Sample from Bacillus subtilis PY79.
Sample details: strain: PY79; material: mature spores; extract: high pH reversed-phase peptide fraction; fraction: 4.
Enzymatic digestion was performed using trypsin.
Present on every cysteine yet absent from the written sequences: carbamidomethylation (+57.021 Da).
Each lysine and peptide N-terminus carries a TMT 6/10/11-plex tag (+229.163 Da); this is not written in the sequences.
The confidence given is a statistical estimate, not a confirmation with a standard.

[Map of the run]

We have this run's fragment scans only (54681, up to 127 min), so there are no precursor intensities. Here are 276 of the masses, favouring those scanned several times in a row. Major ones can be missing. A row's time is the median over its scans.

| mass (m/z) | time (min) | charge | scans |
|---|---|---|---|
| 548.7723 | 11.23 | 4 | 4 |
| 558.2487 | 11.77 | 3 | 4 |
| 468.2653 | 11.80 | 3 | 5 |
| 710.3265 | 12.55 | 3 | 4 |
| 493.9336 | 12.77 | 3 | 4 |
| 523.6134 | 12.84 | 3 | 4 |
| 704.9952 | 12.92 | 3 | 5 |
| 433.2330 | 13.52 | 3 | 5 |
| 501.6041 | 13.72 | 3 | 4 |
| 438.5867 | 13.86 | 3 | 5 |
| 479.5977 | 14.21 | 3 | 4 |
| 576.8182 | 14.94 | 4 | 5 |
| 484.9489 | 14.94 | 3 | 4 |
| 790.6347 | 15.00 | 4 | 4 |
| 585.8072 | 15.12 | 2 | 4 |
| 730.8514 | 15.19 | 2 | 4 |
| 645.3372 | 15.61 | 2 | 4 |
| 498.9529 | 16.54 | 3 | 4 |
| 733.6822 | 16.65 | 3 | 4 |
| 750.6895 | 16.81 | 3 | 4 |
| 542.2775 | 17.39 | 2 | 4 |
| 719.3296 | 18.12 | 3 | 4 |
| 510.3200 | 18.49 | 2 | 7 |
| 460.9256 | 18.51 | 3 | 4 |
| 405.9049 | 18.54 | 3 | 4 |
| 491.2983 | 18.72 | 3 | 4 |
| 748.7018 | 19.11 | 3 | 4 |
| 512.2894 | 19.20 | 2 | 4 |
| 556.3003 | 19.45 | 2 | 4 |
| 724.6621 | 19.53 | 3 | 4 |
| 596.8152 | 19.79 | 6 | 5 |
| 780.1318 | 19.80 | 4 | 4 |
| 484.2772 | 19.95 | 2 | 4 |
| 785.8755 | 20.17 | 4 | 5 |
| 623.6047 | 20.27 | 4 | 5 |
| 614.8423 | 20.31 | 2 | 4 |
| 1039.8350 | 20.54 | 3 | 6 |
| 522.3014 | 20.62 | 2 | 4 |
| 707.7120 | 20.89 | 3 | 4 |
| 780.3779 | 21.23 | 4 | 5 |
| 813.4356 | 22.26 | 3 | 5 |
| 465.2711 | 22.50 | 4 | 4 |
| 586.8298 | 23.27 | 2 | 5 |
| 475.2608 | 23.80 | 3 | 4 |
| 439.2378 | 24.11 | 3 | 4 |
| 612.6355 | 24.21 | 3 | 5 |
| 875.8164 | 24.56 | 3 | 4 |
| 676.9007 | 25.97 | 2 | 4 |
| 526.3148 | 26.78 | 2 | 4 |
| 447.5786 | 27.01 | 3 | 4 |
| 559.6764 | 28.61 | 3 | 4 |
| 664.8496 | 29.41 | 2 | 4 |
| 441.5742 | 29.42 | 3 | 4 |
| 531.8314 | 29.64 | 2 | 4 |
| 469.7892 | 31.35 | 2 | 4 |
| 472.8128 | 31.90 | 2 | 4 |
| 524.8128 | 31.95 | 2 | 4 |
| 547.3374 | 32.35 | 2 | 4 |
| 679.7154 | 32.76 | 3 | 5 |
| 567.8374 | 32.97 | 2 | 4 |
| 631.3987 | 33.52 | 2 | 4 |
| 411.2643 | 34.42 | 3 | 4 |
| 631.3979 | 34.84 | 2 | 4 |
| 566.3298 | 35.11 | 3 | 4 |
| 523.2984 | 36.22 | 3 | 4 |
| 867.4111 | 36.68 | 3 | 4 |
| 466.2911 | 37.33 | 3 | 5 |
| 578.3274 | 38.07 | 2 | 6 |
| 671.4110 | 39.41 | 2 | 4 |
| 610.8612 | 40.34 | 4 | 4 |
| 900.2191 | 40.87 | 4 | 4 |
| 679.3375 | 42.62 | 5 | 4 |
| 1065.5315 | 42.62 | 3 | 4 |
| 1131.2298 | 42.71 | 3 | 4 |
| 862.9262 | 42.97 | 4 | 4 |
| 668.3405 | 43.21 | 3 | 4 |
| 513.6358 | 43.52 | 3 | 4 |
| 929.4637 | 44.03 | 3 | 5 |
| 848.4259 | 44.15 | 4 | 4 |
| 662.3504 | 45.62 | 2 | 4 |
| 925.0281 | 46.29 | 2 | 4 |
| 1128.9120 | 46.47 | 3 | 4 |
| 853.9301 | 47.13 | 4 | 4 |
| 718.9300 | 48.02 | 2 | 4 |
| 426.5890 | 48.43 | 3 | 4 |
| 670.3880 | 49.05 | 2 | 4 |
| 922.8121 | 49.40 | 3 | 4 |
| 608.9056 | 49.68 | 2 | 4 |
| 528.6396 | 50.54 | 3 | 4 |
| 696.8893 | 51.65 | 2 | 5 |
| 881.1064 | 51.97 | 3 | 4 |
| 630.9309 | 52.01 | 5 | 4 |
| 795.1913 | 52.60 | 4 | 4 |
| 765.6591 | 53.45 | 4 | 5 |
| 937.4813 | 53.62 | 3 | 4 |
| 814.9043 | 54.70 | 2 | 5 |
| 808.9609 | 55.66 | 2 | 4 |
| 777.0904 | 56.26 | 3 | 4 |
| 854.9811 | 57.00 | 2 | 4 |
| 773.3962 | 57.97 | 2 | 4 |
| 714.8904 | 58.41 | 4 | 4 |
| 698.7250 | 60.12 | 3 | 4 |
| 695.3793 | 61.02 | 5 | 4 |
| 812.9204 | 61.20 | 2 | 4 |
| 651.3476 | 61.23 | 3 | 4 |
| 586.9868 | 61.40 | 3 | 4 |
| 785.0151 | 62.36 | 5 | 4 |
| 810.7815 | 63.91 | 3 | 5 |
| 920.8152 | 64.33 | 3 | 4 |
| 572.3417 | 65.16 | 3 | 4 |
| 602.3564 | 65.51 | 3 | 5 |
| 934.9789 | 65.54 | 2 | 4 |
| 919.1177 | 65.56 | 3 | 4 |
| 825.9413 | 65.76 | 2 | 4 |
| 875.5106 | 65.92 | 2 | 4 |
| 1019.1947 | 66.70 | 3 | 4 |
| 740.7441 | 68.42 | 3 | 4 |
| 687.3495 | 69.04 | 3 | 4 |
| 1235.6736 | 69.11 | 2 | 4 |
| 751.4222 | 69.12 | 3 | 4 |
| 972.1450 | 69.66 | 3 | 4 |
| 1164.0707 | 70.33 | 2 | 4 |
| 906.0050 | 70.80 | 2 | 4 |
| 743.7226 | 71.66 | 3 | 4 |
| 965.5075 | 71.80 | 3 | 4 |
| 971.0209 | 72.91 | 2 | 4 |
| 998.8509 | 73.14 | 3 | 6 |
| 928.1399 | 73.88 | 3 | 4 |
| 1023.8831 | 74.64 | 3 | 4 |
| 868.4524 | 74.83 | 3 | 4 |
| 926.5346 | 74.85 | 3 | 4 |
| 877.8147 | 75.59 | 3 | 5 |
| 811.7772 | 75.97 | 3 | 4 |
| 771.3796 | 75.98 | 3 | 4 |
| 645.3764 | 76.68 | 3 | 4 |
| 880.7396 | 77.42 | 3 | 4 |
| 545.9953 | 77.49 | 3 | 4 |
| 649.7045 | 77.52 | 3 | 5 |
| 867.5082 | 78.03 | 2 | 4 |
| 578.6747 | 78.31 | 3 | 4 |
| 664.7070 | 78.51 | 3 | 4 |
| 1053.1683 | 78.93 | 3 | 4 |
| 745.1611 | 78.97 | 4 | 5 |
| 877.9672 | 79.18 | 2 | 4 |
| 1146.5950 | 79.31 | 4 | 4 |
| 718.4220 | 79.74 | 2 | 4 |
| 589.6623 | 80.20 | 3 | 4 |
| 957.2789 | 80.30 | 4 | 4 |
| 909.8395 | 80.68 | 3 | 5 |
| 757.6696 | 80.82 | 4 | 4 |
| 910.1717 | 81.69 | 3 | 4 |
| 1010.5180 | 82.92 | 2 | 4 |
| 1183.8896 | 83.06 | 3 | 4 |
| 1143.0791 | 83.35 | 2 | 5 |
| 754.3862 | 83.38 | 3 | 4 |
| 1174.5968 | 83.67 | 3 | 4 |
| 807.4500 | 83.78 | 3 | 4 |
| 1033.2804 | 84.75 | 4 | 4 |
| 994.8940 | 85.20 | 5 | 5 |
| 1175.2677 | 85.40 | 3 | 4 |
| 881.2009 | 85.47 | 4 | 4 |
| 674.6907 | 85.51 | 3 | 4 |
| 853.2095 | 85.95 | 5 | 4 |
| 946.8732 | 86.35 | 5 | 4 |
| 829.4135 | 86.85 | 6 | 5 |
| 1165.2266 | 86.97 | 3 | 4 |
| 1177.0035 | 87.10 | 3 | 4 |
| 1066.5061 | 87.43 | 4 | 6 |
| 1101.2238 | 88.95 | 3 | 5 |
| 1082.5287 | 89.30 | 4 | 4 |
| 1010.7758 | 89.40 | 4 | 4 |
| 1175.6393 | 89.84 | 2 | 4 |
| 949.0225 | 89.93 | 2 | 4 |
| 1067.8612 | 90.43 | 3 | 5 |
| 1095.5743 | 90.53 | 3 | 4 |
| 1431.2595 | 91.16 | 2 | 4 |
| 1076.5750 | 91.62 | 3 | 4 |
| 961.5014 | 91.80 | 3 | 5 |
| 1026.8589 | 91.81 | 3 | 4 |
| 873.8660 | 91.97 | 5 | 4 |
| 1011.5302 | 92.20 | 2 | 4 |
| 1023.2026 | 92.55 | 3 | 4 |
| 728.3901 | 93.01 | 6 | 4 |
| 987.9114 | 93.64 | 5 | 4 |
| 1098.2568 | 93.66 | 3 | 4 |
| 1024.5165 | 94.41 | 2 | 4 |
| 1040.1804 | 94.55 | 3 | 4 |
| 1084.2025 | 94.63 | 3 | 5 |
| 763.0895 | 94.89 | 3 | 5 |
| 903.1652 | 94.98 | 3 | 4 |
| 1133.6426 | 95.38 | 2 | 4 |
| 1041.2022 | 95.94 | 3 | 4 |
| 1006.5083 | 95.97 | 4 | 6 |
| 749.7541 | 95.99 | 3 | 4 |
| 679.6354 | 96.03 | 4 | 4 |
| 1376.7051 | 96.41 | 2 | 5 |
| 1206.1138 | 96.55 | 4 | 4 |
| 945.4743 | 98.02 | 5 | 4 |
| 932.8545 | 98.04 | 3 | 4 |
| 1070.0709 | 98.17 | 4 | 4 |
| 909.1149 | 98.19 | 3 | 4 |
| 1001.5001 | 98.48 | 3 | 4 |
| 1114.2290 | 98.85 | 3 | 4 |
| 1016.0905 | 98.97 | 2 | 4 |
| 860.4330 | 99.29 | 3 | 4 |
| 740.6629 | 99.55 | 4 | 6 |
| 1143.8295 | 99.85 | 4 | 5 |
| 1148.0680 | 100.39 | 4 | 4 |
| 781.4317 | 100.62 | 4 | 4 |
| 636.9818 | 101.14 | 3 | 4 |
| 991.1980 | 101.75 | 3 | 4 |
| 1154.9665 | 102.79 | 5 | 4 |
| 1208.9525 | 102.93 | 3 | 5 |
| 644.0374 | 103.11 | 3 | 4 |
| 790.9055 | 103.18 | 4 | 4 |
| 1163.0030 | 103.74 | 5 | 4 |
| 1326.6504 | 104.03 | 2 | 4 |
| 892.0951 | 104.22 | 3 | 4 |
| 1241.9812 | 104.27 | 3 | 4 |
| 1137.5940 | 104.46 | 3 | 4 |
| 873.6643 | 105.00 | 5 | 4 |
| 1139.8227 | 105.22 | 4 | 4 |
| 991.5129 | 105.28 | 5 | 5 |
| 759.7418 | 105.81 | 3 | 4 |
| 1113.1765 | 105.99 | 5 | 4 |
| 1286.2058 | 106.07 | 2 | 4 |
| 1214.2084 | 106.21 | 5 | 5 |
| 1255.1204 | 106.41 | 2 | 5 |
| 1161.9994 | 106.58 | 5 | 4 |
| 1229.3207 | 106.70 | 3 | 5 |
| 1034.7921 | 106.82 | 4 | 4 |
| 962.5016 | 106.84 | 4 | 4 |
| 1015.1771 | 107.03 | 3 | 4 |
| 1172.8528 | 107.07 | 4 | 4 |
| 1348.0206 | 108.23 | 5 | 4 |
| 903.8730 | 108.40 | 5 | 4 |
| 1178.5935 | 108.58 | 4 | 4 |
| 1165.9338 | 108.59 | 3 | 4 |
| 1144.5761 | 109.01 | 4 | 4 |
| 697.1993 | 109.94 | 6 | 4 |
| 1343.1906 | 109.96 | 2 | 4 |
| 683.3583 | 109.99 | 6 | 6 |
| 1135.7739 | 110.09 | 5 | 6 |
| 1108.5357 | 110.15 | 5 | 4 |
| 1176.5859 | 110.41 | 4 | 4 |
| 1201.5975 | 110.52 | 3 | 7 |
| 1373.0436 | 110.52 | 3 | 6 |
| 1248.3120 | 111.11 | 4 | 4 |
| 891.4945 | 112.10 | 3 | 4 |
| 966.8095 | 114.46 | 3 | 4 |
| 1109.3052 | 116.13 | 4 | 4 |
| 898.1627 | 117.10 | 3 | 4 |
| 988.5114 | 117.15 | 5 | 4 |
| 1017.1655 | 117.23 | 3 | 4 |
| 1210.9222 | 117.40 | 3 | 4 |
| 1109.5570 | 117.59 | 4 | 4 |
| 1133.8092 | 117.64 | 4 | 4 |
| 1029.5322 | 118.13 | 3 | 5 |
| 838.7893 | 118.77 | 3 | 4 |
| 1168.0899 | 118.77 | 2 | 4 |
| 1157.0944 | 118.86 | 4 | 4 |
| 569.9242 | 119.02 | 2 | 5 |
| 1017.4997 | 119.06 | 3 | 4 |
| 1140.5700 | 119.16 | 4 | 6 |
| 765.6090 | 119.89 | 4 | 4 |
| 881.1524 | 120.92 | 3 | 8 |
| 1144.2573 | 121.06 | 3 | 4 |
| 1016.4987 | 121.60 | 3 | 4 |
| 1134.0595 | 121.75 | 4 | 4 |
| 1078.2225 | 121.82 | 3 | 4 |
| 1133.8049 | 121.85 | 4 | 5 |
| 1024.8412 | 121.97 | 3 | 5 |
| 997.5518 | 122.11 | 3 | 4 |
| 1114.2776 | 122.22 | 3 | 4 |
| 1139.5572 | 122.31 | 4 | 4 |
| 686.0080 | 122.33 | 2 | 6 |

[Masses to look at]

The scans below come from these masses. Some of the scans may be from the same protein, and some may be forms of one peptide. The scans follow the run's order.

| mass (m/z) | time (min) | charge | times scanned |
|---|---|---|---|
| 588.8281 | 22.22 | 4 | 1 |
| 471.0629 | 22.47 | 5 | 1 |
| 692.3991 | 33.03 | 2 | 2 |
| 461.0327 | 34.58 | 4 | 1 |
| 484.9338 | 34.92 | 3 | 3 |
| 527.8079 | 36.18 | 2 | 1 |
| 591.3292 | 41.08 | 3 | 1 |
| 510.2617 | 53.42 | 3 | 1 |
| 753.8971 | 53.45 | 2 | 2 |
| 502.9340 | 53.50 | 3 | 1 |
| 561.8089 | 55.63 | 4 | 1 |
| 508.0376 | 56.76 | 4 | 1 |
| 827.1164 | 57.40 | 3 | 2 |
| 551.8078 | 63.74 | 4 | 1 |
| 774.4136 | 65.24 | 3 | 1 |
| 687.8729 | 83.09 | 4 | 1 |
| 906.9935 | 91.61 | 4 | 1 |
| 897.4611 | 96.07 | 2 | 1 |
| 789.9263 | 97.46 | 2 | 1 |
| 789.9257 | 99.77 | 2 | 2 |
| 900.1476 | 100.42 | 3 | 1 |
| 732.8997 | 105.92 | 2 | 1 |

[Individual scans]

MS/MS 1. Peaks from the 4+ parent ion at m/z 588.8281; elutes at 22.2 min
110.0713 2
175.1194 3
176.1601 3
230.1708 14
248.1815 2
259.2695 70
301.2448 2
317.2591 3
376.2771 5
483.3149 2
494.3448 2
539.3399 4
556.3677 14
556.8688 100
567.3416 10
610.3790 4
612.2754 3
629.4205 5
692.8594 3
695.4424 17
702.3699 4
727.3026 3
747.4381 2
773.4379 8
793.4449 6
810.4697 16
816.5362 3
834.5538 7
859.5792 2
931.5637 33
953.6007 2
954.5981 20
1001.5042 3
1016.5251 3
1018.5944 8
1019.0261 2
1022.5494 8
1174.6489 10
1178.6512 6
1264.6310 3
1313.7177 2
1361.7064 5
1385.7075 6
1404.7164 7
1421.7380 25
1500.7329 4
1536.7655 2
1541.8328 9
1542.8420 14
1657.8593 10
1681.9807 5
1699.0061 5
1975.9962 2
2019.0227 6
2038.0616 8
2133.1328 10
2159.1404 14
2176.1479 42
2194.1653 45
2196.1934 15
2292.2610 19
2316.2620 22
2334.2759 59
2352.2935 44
Identified fragments: 175.1194 -> y1 | 695.4424 -> y3 | 810.4697 -> y4 | 1022.5494 -> y6 | 1178.6512 -> y7 | 1421.7380 -> y10 | 1536.7655 -> y11 | 816.5362 -> b3 | 931.5637 -> b4 | 1174.6489 -> b7 | 1542.8420 -> b10 | 1657.8593 -> b11 | 793.4449 -> y4-NH3 | 1404.7164 -> y10-NH3 | 702.3699 -> y10-H2O++ | 1313.7177 -> b8-NH3 | 2352.2935 -> precursor | 230.1708 -> tag ion
ID: TQKN(deam)GADRPDDYKR
Posterior probability: 0.99

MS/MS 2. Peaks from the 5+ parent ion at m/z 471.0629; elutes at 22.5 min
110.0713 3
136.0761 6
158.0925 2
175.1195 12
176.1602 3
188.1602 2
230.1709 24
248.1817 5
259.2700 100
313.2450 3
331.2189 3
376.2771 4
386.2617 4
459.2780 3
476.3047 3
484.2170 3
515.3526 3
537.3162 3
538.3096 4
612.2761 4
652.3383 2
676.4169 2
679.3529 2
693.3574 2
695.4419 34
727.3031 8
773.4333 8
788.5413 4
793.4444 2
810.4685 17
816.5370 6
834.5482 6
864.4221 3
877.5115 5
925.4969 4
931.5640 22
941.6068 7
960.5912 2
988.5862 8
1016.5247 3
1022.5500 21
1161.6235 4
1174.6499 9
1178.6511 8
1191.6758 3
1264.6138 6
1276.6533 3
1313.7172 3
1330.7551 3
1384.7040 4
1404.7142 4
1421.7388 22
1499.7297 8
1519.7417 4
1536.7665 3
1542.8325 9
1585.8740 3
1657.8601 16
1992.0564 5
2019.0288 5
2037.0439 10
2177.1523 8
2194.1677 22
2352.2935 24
Compared with scan 1, the neutral mass is about 1.01 Da lighter. The peaks in common include that scan's b3, y1, y3, y4, y6, y7 and y10.
Identified fragments: 175.1195 -> y1 | 695.4419 -> y3 | 810.4685 -> y4 | 925.4969 -> y5 | 1022.5500 -> y6 | 1178.6511 -> y7 | 1421.7388 -> y10 | 331.2189 -> b1 | 459.2780 -> b2 | 816.5370 -> b3 | 158.0925 -> y1-NH3 | 515.3526 -> y2-NH3 | 793.4444 -> y4-NH3 | 1161.6235 -> y7-NH3 | 1276.6533 -> y8-NH3 | 1404.7142 -> y10-NH3 | 788.5413 -> a3 | 484.2170 -> internal DRPD | 136.0761 -> imm(Y) | 230.1709 -> tag ion
ID: TQKNGADRPDDYKR
Posterior probability: 0.90

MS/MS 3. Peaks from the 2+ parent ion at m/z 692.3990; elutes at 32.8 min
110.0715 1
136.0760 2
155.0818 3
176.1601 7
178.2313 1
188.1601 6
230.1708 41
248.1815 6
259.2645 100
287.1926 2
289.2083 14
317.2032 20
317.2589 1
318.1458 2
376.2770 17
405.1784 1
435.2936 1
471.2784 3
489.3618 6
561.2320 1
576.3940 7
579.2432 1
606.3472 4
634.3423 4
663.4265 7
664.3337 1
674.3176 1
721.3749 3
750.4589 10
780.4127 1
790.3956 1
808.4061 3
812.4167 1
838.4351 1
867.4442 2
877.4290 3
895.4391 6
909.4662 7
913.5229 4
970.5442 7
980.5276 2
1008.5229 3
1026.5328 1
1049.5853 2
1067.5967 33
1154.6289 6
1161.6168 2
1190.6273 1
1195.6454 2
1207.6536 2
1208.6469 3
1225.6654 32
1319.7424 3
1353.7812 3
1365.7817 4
Identified fragments: 376.2770 -> y1 | 489.3618 -> y2 | 576.3940 -> y3 | 663.4265 -> y4 | 750.4589 -> y5 | 913.5229 -> y6 | 970.5442 -> y7 | 1067.5967 -> y8 | 317.2032 -> b1 | 471.2784 -> b3 | 634.3423 -> b4 | 721.3749 -> b5 | 808.4061 -> b6 | 895.4391 -> b7 | 1008.5229 -> b8 | 1049.5853 -> y8-H2O | 790.3956 -> b6-H2O | 877.4290 -> b7-H2O | 289.2083 -> a1 | 606.3472 -> a4 | 780.4127 -> a6 | 867.4442 -> a7 | 980.5276 -> a8 | 318.1458 -> internal PGY | 405.1784 -> internal PGYS | 579.2432 -> internal PGYSSS | 136.0760 -> imm(Y) | 230.1708 -> tag ion
ID: SPGYSSSIK
Posterior probability: 0.99

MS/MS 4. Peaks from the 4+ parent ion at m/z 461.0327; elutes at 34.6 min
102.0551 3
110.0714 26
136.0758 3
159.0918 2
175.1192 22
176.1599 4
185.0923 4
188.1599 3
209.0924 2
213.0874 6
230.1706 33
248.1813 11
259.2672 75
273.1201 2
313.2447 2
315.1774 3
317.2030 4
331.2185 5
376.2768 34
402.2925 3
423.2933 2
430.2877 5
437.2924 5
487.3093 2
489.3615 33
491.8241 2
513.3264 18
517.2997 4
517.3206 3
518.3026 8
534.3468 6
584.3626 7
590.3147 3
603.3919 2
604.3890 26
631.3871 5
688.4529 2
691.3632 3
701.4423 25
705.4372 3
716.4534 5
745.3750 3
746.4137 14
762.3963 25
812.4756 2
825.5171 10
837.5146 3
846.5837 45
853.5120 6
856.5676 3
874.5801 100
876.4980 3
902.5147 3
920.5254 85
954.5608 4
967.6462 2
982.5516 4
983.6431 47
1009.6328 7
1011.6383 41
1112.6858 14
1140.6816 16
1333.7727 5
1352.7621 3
Identified fragments: 376.2768 -> y1 | 489.3615 -> y2 | 604.3890 -> y3 | 701.4423 -> y4 | 317.2030 -> b1 | 430.2877 -> b2 | 517.3206 -> b3 | 874.5801 -> b4 | 1011.6383 -> b5 | 1140.6816 -> b6 | 1352.7621 -> b8 | 812.4756 -> y5-H2O | 856.5676 -> b4-H2O | 402.2925 -> a2 | 846.5837 -> a4 | 983.6431 -> a5 | 1112.6858 -> a6 | 102.0551 -> imm(E) | 110.0714 -> imm(H) | 230.1706 -> tag ion
ID: SISKHEPDLK
Posterior probability: 0.99

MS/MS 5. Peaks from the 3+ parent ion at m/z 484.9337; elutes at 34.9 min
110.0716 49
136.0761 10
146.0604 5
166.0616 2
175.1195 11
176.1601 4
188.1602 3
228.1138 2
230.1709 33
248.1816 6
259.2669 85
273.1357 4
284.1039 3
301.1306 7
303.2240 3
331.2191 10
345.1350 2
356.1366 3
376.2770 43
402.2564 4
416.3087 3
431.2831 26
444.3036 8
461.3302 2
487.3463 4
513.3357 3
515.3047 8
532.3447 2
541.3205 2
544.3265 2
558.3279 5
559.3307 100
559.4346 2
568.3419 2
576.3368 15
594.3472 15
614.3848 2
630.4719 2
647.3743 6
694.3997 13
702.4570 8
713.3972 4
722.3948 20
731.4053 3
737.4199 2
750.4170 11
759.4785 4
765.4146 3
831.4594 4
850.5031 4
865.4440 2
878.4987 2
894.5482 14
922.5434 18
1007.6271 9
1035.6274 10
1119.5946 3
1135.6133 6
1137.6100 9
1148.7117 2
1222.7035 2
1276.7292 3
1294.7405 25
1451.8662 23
Identified fragments: 376.2770 -> y1 | 594.3472 -> y2 | 731.4053 -> y3 | 331.2191 -> b1 | 444.3036 -> b2 | 559.3307 -> b3 | 722.3948 -> b4 | 576.3368 -> y2-H2O | 713.3972 -> y3-H2O | 541.3205 -> b3-H2O | 303.2240 -> a1 | 416.3087 -> a2 | 694.3997 -> a4 | 110.0716 -> imm(H) | 136.0761 -> imm(Y) | 230.1709 -> tag ion
ID: TIDYHW(diox)K
Posterior probability: 0.90

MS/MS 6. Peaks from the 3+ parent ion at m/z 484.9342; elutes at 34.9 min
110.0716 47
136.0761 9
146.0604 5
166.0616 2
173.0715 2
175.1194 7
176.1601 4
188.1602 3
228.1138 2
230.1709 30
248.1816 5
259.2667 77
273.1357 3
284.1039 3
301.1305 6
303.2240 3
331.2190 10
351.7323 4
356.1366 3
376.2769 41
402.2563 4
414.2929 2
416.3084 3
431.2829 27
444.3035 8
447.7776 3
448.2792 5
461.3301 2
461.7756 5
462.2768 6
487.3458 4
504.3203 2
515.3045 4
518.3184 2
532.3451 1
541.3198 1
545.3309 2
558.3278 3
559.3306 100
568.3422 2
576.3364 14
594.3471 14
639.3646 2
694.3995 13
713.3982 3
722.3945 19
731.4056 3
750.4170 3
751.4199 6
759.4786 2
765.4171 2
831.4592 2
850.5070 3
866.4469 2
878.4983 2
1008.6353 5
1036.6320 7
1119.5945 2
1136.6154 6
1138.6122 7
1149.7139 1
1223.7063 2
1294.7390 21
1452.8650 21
Same precursor as scan 5 and at about the same time. Shared peaks include that scan's b1, b2, b3, b4, y1, y2 and y3.
Identified fragments: 376.2769 -> y1 | 594.3471 -> y2 | 731.4056 -> y3 | 331.2190 -> b1 | 444.3035 -> b2 | 559.3306 -> b3 | 722.3945 -> b4 | 576.3364 -> y2-H2O | 713.3982 -> y3-H2O | 541.3198 -> b3-H2O | 303.2240 -> a1 | 416.3084 -> a2 | 694.3995 -> a4 | 273.1357 -> internal YH-CO | 301.1305 -> internal YH | 356.1366 -> internal HW(diox) | 110.0716 -> imm(H) | 136.0761 -> imm(Y) | 230.1709 -> tag ion
ID: TIDYHW(diox)K
Posterior probability: 0.90

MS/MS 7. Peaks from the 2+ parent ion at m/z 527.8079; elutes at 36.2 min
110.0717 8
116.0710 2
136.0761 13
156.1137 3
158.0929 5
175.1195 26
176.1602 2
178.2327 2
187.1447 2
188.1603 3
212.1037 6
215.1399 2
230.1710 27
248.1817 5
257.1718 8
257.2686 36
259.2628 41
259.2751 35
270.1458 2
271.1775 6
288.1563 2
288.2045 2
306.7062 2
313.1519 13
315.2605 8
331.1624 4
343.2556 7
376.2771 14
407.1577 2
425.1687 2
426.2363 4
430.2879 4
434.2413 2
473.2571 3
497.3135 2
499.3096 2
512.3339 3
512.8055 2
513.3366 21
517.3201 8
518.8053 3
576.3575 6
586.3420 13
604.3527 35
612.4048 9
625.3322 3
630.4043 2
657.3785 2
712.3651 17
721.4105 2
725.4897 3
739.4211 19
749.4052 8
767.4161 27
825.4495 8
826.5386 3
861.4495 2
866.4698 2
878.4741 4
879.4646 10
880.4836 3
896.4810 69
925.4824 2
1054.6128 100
Identified fragments: 175.1195 -> y1 | 288.2045 -> y2 | 625.3322 -> y5 | 712.3651 -> y6 | 343.2556 -> b1 | 430.2879 -> b2 | 517.3201 -> b3 | 604.3527 -> b4 | 767.4161 -> b5 | 158.0929 -> y1-NH3 | 271.1775 -> y2-NH3 | 434.2413 -> y3-NH3 | 499.3096 -> b3-H2O | 586.3420 -> b4-H2O | 749.4052 -> b5-H2O | 315.2605 -> a1 | 576.3575 -> a4 | 739.4211 -> a5 | 518.8053 -> precursor-H2O++ | 1054.6128 -> precursor | 425.1687 -> internal SSSY | 136.0761 -> imm(Y) | 230.1710 -> tag ion
ID: ISSSYIR
Posterior probability: 0.99

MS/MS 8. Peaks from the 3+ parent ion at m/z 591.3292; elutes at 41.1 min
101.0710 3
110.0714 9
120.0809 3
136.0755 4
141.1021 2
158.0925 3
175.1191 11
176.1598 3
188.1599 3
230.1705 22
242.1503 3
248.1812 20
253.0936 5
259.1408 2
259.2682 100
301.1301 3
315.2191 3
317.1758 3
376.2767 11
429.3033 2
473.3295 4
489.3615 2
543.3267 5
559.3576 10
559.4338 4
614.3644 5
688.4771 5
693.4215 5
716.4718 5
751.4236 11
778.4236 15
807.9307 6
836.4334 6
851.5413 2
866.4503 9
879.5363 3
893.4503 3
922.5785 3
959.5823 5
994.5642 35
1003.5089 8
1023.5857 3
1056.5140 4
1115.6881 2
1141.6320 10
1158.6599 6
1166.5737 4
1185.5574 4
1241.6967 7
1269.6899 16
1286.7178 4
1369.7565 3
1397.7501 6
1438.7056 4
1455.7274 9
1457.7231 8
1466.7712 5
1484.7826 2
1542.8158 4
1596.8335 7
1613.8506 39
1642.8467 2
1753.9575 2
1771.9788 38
Identified fragments: 175.1191 -> y1 | 778.4236 -> y6 | 893.4503 -> y7 | 1056.5140 -> y8 | 1185.5574 -> y9 | 716.4718 -> b2 | 879.5363 -> b3 | 994.5642 -> b4 | 1141.6320 -> b5 | 1269.6899 -> b6 | 1397.7501 -> b7 | 1484.7826 -> b8 | 158.0925 -> y1-NH3 | 1466.7712 -> b8-H2O | 559.4338 -> a1 | 688.4771 -> a2 | 851.5413 -> a3 | 1241.6967 -> a6 | 1369.7565 -> a7 | 1771.9788 -> precursor | 101.0710 -> imm(Q) | 120.0809 -> imm(F) | 136.0755 -> imm(Y) | 230.1705 -> tag ion
ID: KEYDFQQSIR
Posterior probability: 0.99

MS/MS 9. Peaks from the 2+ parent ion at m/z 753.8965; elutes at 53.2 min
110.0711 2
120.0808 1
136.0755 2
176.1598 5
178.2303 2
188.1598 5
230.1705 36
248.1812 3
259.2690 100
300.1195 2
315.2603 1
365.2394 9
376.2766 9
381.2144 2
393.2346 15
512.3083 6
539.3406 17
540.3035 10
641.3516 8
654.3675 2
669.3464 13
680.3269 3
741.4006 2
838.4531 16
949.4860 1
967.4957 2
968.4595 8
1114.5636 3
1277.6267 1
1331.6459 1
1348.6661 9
Identified fragments: 376.2766 -> y1 | 539.3406 -> y2 | 654.3675 -> y3 | 741.4006 -> y4 | 838.4531 -> y5 | 967.4957 -> y6 | 1114.5636 -> y7 | 393.2346 -> b1 | 540.3035 -> b2 | 669.3464 -> b3 | 968.4595 -> b6 | 949.4860 -> y6-H2O | 365.2394 -> a1 | 512.3083 -> a2 | 641.3516 -> a3 | 300.1195 -> internal PSD | 120.0808 -> imm(F) | 136.0755 -> imm(Y) | 230.1705 -> tag ion
ID: YFEPSDYK
Posterior probability: 0.99

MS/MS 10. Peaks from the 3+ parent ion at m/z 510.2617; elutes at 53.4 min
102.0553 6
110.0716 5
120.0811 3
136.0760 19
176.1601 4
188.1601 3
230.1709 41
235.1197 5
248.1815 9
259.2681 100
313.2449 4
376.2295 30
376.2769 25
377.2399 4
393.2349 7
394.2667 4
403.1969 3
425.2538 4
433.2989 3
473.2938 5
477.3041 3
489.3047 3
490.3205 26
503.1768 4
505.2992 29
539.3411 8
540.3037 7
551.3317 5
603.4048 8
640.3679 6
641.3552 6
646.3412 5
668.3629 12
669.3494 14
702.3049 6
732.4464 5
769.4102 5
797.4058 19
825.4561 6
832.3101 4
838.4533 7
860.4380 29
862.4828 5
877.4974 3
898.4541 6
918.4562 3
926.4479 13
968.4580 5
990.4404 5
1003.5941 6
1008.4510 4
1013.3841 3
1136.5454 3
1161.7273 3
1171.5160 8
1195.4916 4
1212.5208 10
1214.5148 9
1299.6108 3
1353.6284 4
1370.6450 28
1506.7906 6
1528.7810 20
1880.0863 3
Relative to scan 9, this peptide measures about 21.98 Da heavier. Shared peaks include that scan's b1, b2, b3, y1 and y2. Moved by the same mass: that scan's b6 to 990.4404, y5 to 860.4380, y7 to 1136.5454.
Identified fragments: 376.2769 -> y1 | 539.3411 -> y2 | 860.4380 -> y5 | 1136.5454 -> y7 | 393.2349 -> b1 | 540.3037 -> b2 | 669.3494 -> b3 | 990.4404 -> b6 | 641.3552 -> a3 | 1528.7810 -> precursor | 102.0553 -> imm(E) | 120.0811 -> imm(F) | 136.0760 -> imm(Y) | 230.1709 -> tag ion
ID: YFEPSDYK + a sodium ion in place of a proton (+21.982 Da) (site open)
Posterior probability: 0.90

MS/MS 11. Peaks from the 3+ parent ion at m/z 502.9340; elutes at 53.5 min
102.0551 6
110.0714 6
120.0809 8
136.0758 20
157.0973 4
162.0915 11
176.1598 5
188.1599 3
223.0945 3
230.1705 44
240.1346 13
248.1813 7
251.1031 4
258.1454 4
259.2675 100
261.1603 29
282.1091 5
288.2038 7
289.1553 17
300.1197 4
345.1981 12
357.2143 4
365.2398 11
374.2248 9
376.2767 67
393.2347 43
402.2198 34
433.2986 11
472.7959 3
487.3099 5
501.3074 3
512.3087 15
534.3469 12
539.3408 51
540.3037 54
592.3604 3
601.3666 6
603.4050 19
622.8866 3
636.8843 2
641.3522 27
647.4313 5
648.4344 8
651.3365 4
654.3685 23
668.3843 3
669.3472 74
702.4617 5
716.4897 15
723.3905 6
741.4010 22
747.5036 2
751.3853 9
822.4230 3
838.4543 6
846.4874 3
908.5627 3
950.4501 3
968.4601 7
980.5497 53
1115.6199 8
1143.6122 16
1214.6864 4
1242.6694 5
The same neutral mass as scan 9, in a different charge state and at about the same time. Recurring here: scan 9's b2, b3, b6, y1, y2, y3, y4 and y5.
Identified fragments: 376.2767 -> y1 | 539.3408 -> y2 | 654.3685 -> y3 | 741.4010 -> y4 | 838.4543 -> y5 | 393.2347 -> b1 | 540.3037 -> b2 | 669.3472 -> b3 | 968.4601 -> b6 | 723.3905 -> y4-H2O | 651.3365 -> b3-H2O | 950.4501 -> b6-H2O | 365.2398 -> a1 | 512.3087 -> a2 | 641.3522 -> a3 | 282.1091 -> internal PSD-H2O | 300.1197 -> internal PSD | 102.0551 -> imm(E) | 120.0809 -> imm(F) | 136.0758 -> imm(Y) | 230.1705 -> tag ion
ID: YFEPSDYK
Posterior probability: 0.99

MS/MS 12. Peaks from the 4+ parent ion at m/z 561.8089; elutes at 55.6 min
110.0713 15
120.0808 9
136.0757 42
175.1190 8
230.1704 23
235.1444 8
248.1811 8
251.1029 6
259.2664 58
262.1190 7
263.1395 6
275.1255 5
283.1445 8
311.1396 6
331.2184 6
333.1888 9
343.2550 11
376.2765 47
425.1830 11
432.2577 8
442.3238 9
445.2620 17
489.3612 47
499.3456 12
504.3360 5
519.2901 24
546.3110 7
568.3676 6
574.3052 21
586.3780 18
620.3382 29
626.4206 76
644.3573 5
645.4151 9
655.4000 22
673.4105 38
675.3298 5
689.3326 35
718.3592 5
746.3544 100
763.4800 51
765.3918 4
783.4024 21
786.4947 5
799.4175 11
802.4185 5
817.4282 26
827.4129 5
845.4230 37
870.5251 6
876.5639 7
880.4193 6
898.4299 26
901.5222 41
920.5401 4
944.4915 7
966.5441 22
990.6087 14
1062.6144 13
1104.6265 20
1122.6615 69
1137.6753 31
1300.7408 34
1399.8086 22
Identified fragments: 376.2765 -> y1 | 489.3612 -> y2 | 626.4206 -> y3 | 763.4800 -> y4 | 876.5639 -> y5 | 990.6087 -> y6 | 1137.6753 -> y7 | 1300.7408 -> y8 | 1399.8086 -> y9 | 331.2184 -> b1 | 445.2620 -> b2 | 574.3052 -> b3 | 689.3326 -> b4 | 746.3544 -> b5 | 845.4230 -> b6 | 944.4915 -> b7 | 827.4129 -> b6-H2O | 546.3110 -> a3 | 718.3592 -> a5 | 817.4282 -> a6 | 235.1444 -> internal VY-CO | 262.1190 -> internal FN | 263.1395 -> internal VY | 275.1255 -> internal HH | 283.1445 -> internal YF-CO | 311.1396 -> internal YF | 425.1830 -> internal YFN | 110.0713 -> imm(H) | 120.0808 -> imm(F) | 136.0757 -> imm(Y) | 230.1704 -> tag ion
ID: TNEDGVVYFNIHHIK
Posterior probability: 0.99

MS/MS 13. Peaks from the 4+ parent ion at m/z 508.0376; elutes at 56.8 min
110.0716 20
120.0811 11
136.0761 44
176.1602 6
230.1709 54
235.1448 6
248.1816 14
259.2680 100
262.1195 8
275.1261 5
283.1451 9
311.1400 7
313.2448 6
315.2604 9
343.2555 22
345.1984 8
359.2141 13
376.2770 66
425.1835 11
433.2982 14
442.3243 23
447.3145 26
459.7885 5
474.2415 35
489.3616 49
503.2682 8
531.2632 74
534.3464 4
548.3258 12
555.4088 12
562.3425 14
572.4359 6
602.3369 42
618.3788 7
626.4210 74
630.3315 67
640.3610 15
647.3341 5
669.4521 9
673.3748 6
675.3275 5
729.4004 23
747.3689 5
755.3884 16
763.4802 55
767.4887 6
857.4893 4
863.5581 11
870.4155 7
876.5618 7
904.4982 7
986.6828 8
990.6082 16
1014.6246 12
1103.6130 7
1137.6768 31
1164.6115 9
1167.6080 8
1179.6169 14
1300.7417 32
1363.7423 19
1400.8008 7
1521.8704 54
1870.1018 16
Relative to scan 12, the neutral mass is about 215.09 Da lighter. The peaks in common include scan 12's y1, y2, y3, y4, y5, y6, y7 and y8. Shifted by that mass: that scan's b3 to 359.2141 (b1 here), b4 to 474.2415 (b2 here), b5 to 531.2632 (b3 here), b6 to 630.3315 (b4 here), b7 to 729.4004 (b5 here).
Identified fragments: 376.2770 -> y1 | 489.3616 -> y2 | 626.4210 -> y3 | 763.4802 -> y4 | 876.5618 -> y5 | 990.6082 -> y6 | 1137.6768 -> y7 | 1300.7417 -> y8 | 359.2141 -> b1 | 474.2415 -> b2 | 531.2632 -> b3 | 630.3315 -> b4 | 729.4004 -> b5 | 503.2682 -> a3 | 602.3369 -> a4 | 262.1195 -> internal FN | 275.1261 -> internal HH | 283.1451 -> internal YF-CO | 311.1400 -> internal YF | 425.1835 -> internal YFN | 110.0716 -> imm(H) | 120.0811 -> imm(F) | 136.0761 -> imm(Y) | 230.1709 -> tag ion
ID: EDGVVYFNIHHIK
Posterior probability: 0.99

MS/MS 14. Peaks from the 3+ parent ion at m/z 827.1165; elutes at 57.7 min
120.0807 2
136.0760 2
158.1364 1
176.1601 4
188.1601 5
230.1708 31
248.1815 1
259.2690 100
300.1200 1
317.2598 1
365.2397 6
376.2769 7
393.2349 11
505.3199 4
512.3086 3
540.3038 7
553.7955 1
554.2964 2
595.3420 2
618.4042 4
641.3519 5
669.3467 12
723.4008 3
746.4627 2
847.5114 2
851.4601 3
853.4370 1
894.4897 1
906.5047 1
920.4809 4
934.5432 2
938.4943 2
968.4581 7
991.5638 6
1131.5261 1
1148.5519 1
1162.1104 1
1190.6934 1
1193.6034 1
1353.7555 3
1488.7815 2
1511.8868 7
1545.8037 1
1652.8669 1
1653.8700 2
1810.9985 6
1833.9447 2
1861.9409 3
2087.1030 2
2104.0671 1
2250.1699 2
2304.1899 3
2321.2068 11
Against scan 11, the neutral mass is about 972.55 Da heavier. The peaks in common include scan 11's b1, b2, b3, b6 and y1. Shifted by that mass: scan 11's y2 to 1511.8868 (y9 here), y5 to 1810.9985 (y12 here).
Identified fragments: 376.2769 -> y1 | 505.3199 -> y2 | 618.4042 -> y3 | 746.4627 -> y4 | 847.5114 -> y5 | 934.5432 -> y6 | 991.5638 -> y7 | 1511.8868 -> y9 | 1810.9985 -> y12 | 2087.1030 -> y14 | 393.2349 -> b1 | 540.3038 -> b2 | 669.3467 -> b3 | 853.4370 -> b5 | 968.4581 -> b6 | 1131.5261 -> b7 | 1488.7815 -> b8 | 1545.8037 -> b9 | 1861.9409 -> b12 | 2104.0671 -> b14 | 365.2397 -> a1 | 512.3086 -> a2 | 641.3519 -> a3 | 1833.9447 -> a12 | 300.1200 -> internal PSD | 120.0807 -> imm(F) | 136.0760 -> imm(Y) | 230.1708 -> tag ion
ID: YFEPSDYKGSTQLEK
Posterior probability: 0.99

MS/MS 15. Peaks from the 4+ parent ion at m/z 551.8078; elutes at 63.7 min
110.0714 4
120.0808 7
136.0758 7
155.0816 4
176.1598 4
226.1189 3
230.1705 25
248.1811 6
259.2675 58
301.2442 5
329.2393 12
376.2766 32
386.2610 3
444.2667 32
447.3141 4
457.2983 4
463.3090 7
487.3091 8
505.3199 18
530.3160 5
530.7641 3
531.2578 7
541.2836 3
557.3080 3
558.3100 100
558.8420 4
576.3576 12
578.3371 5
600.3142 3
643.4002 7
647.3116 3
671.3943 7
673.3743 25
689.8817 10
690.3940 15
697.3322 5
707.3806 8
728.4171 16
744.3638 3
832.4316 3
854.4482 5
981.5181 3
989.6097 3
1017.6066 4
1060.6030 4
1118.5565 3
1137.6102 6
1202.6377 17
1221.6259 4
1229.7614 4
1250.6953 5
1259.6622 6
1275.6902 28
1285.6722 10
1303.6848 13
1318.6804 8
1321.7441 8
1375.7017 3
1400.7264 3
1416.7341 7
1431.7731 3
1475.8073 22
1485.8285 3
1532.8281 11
Identified fragments: 376.2766 -> y1 | 487.3091 -> b3 | 1285.6722 -> b11 | 530.3160 -> y3-NH3 | 230.1705 -> tag ion
ID: LSGVSGNVDLNQLMGNK
Posterior probability: 0.30

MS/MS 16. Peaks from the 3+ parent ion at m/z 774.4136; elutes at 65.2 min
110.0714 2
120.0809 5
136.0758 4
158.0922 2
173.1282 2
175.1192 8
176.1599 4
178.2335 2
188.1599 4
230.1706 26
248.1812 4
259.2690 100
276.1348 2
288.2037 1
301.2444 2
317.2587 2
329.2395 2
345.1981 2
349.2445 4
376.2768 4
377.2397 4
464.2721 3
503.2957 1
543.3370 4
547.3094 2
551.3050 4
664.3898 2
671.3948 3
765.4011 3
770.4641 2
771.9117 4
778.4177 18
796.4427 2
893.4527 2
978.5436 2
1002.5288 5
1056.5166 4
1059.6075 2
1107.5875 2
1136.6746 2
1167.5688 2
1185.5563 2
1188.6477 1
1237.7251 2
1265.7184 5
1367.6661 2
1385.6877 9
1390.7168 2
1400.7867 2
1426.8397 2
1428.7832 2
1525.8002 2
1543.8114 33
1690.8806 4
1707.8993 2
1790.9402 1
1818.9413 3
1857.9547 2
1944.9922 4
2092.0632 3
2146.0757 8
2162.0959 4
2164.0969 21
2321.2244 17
Against scan 8, this peptide measures about 549.25 Da heavier. The peaks in common include that scan's y1, y6, y7, y8 and y9. Shifted by that mass: scan 8's b2 to 1265.7184 (b7 here), b3 to 1428.7832 (b8 here), b4 to 1543.8114 (b9 here), b5 to 1690.8806 (b10 here), b6 to 1818.9413 (b11 here).
Identified fragments: 175.1192 -> y1 | 288.2037 -> y2 | 503.2957 -> y4 | 778.4177 -> y6 | 893.4527 -> y7 | 1056.5166 -> y8 | 1185.5563 -> y9 | 771.9117 -> y10++ | 1857.9547 -> y13 | 1944.9922 -> y14 | 377.2397 -> b1 | 464.2721 -> b2 | 551.3050 -> b3 | 664.3898 -> b4 | 1136.6746 -> b6 | 1265.7184 -> b7 | 1428.7832 -> b8 | 1543.8114 -> b9 | 1690.8806 -> b10 | 1818.9413 -> b11 | 158.0922 -> y1-NH3 | 1525.8002 -> b9-H2O | 349.2445 -> a1 | 1237.7251 -> a7 | 1400.7867 -> a8 | 1790.9402 -> a11 | 2321.2244 -> precursor | 765.4011 -> internal DKEY | 120.0809 -> imm(F) | 136.0758 -> imm(Y) | 230.1706 -> tag ion
ID: FSSLDKEYDFQQSIR
Posterior probability: 0.99

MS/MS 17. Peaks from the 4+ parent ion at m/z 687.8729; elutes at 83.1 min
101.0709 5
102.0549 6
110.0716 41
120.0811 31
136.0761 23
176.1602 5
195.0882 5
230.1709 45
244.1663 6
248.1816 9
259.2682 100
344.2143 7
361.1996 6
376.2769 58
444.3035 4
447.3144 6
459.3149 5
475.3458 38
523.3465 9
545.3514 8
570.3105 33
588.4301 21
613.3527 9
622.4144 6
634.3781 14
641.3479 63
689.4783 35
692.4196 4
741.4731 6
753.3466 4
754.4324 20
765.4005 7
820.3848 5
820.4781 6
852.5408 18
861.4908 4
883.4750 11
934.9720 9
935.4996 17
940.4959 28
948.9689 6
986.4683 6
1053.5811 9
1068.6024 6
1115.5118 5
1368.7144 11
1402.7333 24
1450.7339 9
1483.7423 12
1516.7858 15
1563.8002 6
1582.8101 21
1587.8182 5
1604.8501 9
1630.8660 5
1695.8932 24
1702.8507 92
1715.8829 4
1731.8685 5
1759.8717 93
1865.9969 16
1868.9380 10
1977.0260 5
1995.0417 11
Identified fragments: 376.2769 -> y1 | 475.3458 -> y2 | 588.4301 -> y3 | 689.4783 -> y4 | 852.5408 -> y5 | 1483.7423 -> y11 | 1582.8101 -> y12 | 1695.8932 -> y13 | 1865.9969 -> y15 | 1995.0417 -> y16 | 344.2143 -> b2 | 570.3105 -> b4 | 641.3479 -> b5 | 754.4324 -> b6 | 883.4750 -> b7 | 940.4959 -> b8 | 1053.5811 -> b9 | 1402.7333 -> b12 | 1516.7858 -> b13 | 1587.8182 -> b14 | 1702.8507 -> b15 | 1759.8717 -> b16 | 948.9689 -> b17++ | 1977.0260 -> y16-H2O | 613.3527 -> a5 | 1731.8685 -> a16 | 195.0882 -> internal GH | 102.0549 -> imm(E) | 110.0716 -> imm(H) | 136.0761 -> imm(Y) | 230.1709 -> tag ion
ID: GGPEAIEGILVDNADGHYTIVK with a sodium ion in place of a proton (+21.982 Da) (unlocalised)
Posterior probability: 0.90

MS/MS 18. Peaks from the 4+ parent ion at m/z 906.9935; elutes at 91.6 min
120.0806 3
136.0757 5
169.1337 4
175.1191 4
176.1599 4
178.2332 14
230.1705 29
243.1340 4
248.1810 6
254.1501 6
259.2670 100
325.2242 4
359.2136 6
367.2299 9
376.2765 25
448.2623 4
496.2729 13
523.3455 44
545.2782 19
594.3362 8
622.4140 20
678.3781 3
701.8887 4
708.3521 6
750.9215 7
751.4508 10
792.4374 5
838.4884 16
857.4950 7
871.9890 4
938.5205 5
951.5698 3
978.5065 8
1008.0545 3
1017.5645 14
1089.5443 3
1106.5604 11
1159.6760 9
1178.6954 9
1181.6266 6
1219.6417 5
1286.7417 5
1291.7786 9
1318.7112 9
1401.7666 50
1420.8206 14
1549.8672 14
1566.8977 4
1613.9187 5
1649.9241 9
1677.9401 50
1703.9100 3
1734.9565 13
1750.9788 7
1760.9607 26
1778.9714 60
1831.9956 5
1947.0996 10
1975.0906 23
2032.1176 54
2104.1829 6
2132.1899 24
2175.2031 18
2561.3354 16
Identified fragments: 376.2765 -> y1 | 523.3455 -> y2 | 622.4140 -> y3 | 751.4508 -> y4 | 838.4884 -> y5 | 951.5698 -> y6 | 1181.6266 -> y8 | 367.2299 -> b1 | 496.2729 -> b2 | 708.3521 -> b4 | 1178.6954 -> b6 | 1291.7786 -> b7 | 1420.8206 -> b8 | 1549.8672 -> b9 | 1778.9714 -> b11 | 938.5205 -> b12++ | 1975.0906 -> b13 | 2032.1176 -> b14 | 1760.9607 -> b11-H2O | 1008.0545 -> b14-NH3++ | 1750.9788 -> a11 | 1947.0996 -> a13 | 243.1340 -> internal IE | 254.1501 -> internal PVG | 120.0806 -> imm(F) | 230.1705 -> tag ion
ID: HEPDLKIEEQTPVGVLEADDLSEVFK
Posterior probability: 0.99

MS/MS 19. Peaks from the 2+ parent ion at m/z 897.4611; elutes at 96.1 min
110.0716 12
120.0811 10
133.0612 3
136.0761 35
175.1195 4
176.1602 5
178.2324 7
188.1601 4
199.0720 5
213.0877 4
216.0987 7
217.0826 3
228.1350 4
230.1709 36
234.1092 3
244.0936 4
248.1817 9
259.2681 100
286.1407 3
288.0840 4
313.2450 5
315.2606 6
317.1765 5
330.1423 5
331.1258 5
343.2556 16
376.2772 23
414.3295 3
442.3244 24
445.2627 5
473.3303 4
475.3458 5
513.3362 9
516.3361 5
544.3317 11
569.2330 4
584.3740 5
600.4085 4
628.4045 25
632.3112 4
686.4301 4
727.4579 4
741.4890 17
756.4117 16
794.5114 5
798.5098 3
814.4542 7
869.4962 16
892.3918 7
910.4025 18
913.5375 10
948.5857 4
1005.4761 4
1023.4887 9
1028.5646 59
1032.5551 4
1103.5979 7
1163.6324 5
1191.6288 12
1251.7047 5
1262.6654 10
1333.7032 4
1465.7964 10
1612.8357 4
Identified fragments: 133.0612 -> y1 | 234.1092 -> y2 | 343.2556 -> b1 | 442.3244 -> b2 | 628.4045 -> b3 | 741.4890 -> b4 | 798.5098 -> b5 | 913.5375 -> b6 | 1028.5646 -> b7 | 1191.6288 -> b8 | 1262.6654 -> b9 | 1333.7032 -> b10 | 216.0987 -> y2-H2O | 217.0826 -> y2-NH3 | 330.1423 -> y3-H2O | 331.1258 -> y3-NH3 | 315.2606 -> a1 | 414.3295 -> a2 | 600.4085 -> a3 | 1163.6324 -> a8 | 286.1407 -> internal LGD | 288.0840 -> internal GDD | 136.0761 -> imm(Y) | 230.1709 -> tag ion
ID: LVWLGDDYAALNTN
Posterior probability: 0.99

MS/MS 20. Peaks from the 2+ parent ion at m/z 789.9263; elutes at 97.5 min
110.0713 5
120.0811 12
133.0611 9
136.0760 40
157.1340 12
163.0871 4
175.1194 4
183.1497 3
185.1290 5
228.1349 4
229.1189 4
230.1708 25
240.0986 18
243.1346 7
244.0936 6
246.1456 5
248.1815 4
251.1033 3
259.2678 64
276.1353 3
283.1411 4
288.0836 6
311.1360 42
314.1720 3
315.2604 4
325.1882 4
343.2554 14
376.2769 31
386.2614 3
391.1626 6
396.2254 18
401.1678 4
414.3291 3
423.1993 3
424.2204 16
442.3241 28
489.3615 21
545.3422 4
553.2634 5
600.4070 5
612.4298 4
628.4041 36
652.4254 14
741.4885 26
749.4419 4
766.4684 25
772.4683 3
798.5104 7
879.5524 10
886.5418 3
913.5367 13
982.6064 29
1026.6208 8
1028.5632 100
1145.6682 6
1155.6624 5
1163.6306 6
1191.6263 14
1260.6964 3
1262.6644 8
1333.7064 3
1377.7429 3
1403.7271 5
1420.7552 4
Compared with scan 19, the neutral mass is about 215.07 Da lighter. Shared peaks include scan 19's b4, b5, b6, b7, b8, b9, b10 and y1.
Identified fragments: 133.0611 -> y1 | 246.1456 -> y2 | 343.2554 -> b1 | 442.3241 -> b2 | 628.4041 -> b3 | 741.4885 -> b4 | 798.5104 -> b5 | 913.5367 -> b6 | 1028.5632 -> b7 | 1191.6263 -> b8 | 1262.6644 -> b9 | 1333.7064 -> b10 | 228.1349 -> y2-H2O | 229.1189 -> y2-NH3 | 315.2604 -> a1 | 414.3291 -> a2 | 600.4070 -> a3 | 1163.6306 -> a8 | 288.0836 -> internal GDD | 401.1678 -> internal LGDD | 136.0760 -> imm(Y) | 230.1708 -> tag ion
ID: LVWLGDDYAALN
Posterior probability: 0.99

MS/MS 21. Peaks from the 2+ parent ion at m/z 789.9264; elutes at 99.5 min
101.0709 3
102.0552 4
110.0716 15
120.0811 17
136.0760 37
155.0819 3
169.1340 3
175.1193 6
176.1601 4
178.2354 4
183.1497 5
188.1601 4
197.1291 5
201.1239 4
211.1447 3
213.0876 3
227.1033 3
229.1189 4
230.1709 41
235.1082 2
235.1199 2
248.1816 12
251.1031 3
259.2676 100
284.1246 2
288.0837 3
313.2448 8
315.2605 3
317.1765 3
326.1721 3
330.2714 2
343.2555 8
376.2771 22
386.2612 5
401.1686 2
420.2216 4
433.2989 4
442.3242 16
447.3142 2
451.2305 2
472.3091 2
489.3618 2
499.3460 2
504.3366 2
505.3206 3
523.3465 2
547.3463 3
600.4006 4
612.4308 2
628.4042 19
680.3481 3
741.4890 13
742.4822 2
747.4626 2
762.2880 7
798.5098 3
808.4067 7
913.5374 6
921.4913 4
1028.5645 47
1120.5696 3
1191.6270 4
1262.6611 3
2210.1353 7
The same precursor as scan 20, but 2 min later. The peaks in common include that scan's b2, b3, b4, b5, b6, b7, b8 and b9.
Identified fragments: 343.2555 -> b1 | 442.3242 -> b2 | 628.4042 -> b3 | 741.4890 -> b4 | 798.5098 -> b5 | 913.5374 -> b6 | 1028.5645 -> b7 | 1191.6270 -> b8 | 1262.6611 -> b9 | 229.1189 -> y2-NH3 | 315.2605 -> a1 | 288.0837 -> internal GDD | 401.1686 -> internal LGDD | 136.0760 -> imm(Y) | 230.1709 -> tag ion
ID: LVWLGDDYAALN
Posterior probability: 0.99

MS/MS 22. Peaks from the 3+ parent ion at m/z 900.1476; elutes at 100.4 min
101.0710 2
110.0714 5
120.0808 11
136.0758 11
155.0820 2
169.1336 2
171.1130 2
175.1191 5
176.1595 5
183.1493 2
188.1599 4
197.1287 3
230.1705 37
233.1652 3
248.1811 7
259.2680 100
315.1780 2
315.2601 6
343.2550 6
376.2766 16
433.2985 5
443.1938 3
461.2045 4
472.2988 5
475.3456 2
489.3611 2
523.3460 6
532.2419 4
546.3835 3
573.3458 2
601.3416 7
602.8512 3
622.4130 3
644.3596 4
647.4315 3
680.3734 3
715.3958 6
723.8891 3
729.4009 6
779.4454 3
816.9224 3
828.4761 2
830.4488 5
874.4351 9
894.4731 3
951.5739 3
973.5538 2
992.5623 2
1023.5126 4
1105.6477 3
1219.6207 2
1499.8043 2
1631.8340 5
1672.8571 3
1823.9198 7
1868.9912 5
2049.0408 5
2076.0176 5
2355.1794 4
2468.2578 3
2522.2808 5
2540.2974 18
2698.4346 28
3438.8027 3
Relative to scan 18, the neutral mass is about 926.52 Da lighter. Recurring here: that scan's y1, y2, y3 and y6.
Identified fragments: 376.2766 -> y1 | 523.3460 -> y2 | 622.4130 -> y3 | 951.5739 -> y6 | 1672.8571 -> y13 | 1868.9912 -> y15 | 343.2550 -> b1 | 472.2988 -> b2 | 601.3416 -> b3 | 729.4009 -> b4 | 830.4488 -> b5 | 315.2601 -> a1 | 573.3458 -> a3 | 894.4731 -> precursor-NH3+++ | 2698.4346 -> precursor | 101.0710 -> imm(Q) | 120.0808 -> imm(F) | 230.1705 -> tag ion
ID: IEEQTPVGVLEADDLSEVFK + a sodium ion in place of a proton (+21.982 Da) (site open)
Posterior probability: 0.90

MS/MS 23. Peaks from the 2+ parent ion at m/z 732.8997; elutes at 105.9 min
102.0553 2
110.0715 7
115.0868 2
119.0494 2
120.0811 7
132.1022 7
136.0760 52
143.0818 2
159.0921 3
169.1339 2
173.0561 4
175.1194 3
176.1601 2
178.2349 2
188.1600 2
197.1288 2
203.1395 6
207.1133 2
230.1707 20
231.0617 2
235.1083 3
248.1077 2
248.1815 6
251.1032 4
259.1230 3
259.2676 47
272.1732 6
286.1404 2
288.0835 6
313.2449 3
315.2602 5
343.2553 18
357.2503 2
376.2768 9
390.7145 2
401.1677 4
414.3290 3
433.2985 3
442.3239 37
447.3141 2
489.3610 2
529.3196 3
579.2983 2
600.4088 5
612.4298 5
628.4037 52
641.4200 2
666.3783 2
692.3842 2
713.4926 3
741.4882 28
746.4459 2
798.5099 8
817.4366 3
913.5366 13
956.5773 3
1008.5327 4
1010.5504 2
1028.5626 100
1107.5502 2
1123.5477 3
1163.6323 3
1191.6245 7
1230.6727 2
Compared with scan 20, this peptide measures about 114.05 Da lighter. The peaks in common include that scan's b1, b2, b3, b4, b5, b6, b7 and b8.
Identified fragments: 132.1022 -> y1 | 203.1395 -> y2 | 343.2553 -> b1 | 442.3239 -> b2 | 628.4037 -> b3 | 741.4882 -> b4 | 798.5099 -> b5 | 913.5366 -> b6 | 1028.5626 -> b7 | 1191.6245 -> b8 | 1010.5504 -> b7-H2O | 315.2602 -> a1 | 414.3290 -> a2 | 600.4088 -> a3 | 713.4926 -> a4 | 1163.6323 -> a8 | 115.0868 -> internal AA-CO | 143.0818 -> internal AA | 173.0561 -> internal GD | 207.1133 -> internal YA-CO | 231.0617 -> internal DD | 235.1083 -> internal YA | 286.1404 -> internal LGD | 288.0835 -> internal GDD | 401.1677 -> internal LGDD | 136.0760 -> imm(Y) | 159.0921 -> imm(W) | 230.1707 -> tag ion
ID: LVWLGDDYAAL
Posterior probability: 0.99

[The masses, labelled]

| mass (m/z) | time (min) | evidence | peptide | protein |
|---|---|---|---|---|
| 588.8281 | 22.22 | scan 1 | TQKN(deam)GADRPDDYKR | yozQ |
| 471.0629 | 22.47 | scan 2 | TQKNGADRPDDYKR | yozQ |
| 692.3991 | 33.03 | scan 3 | SPGYSSSIK | cotB |
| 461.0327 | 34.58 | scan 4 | SISKHEPDLK | cotB |
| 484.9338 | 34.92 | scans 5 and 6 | TIDYHW(diox)K | cotB |
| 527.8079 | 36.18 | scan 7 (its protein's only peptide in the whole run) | ISSSYIR | ribC (rests on one peptide) |
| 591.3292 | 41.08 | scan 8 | KEYDFQQSIR | yozQ |
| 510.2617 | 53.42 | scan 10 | YFEPSDYK with a sodium ion in place of a proton (+21.982 Da) (unlocalised) | yozQ |
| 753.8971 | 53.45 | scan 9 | YFEPSDYK | yozQ |
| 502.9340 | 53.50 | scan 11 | YFEPSDYK | yozQ |
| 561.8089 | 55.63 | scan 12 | TNEDGVVYFNIHHIK | cotB |
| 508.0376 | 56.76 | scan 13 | EDGVVYFNIHHIK | cotB |
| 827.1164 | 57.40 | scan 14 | YFEPSDYKGSTQLEK | yozQ |
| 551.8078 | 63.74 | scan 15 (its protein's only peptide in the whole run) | LSGVSGNVDLNQLMGNK (only a guess) | LysM peptidoglycan-binding domain-containing protein (A0A8I2B8J7), if the peptide is right (rests on one peptide) |
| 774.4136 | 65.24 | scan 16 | FSSLDKEYDFQQSIR | yozQ |
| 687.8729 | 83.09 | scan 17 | GGPEAIEGILVDNADGHYTIVK plus a sodium ion in place of a proton (+21.982 Da), site not determined | cotB |
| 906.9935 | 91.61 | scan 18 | HEPDLKIEEQTPVGVLEADDLSEVFK | cotB |
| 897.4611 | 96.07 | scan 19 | LVWLGDDYAALNTN | cotB |
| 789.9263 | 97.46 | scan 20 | LVWLGDDYAALN | cotB |
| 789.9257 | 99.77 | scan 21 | LVWLGDDYAALN | cotB |
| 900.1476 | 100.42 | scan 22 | IEEQTPVGVLEADDLSEVFK with a sodium ion in place of a proton (+21.982 Da) (unlocalised) | cotB |
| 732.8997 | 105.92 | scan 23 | LVWLGDDYAAL | cotB |

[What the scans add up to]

- Scans 1, 2, 8, 9, 10, 11, 14 and 16: 5 peptides of Uncharacterized protein YozQ (yozQ, Q7WY68). These scans cover residues 2-30 and 60-74 of its 97 residues.
- Scans 3, 4, 5, 6, 12, 13, 17, 18, 19, 20, 21, 22 and 23: 11 peptides of Spore coat protein B (cotB, P07789). These scans cover residues 117-173, 185-206, 346-354 and 371-377 of its 380 residues.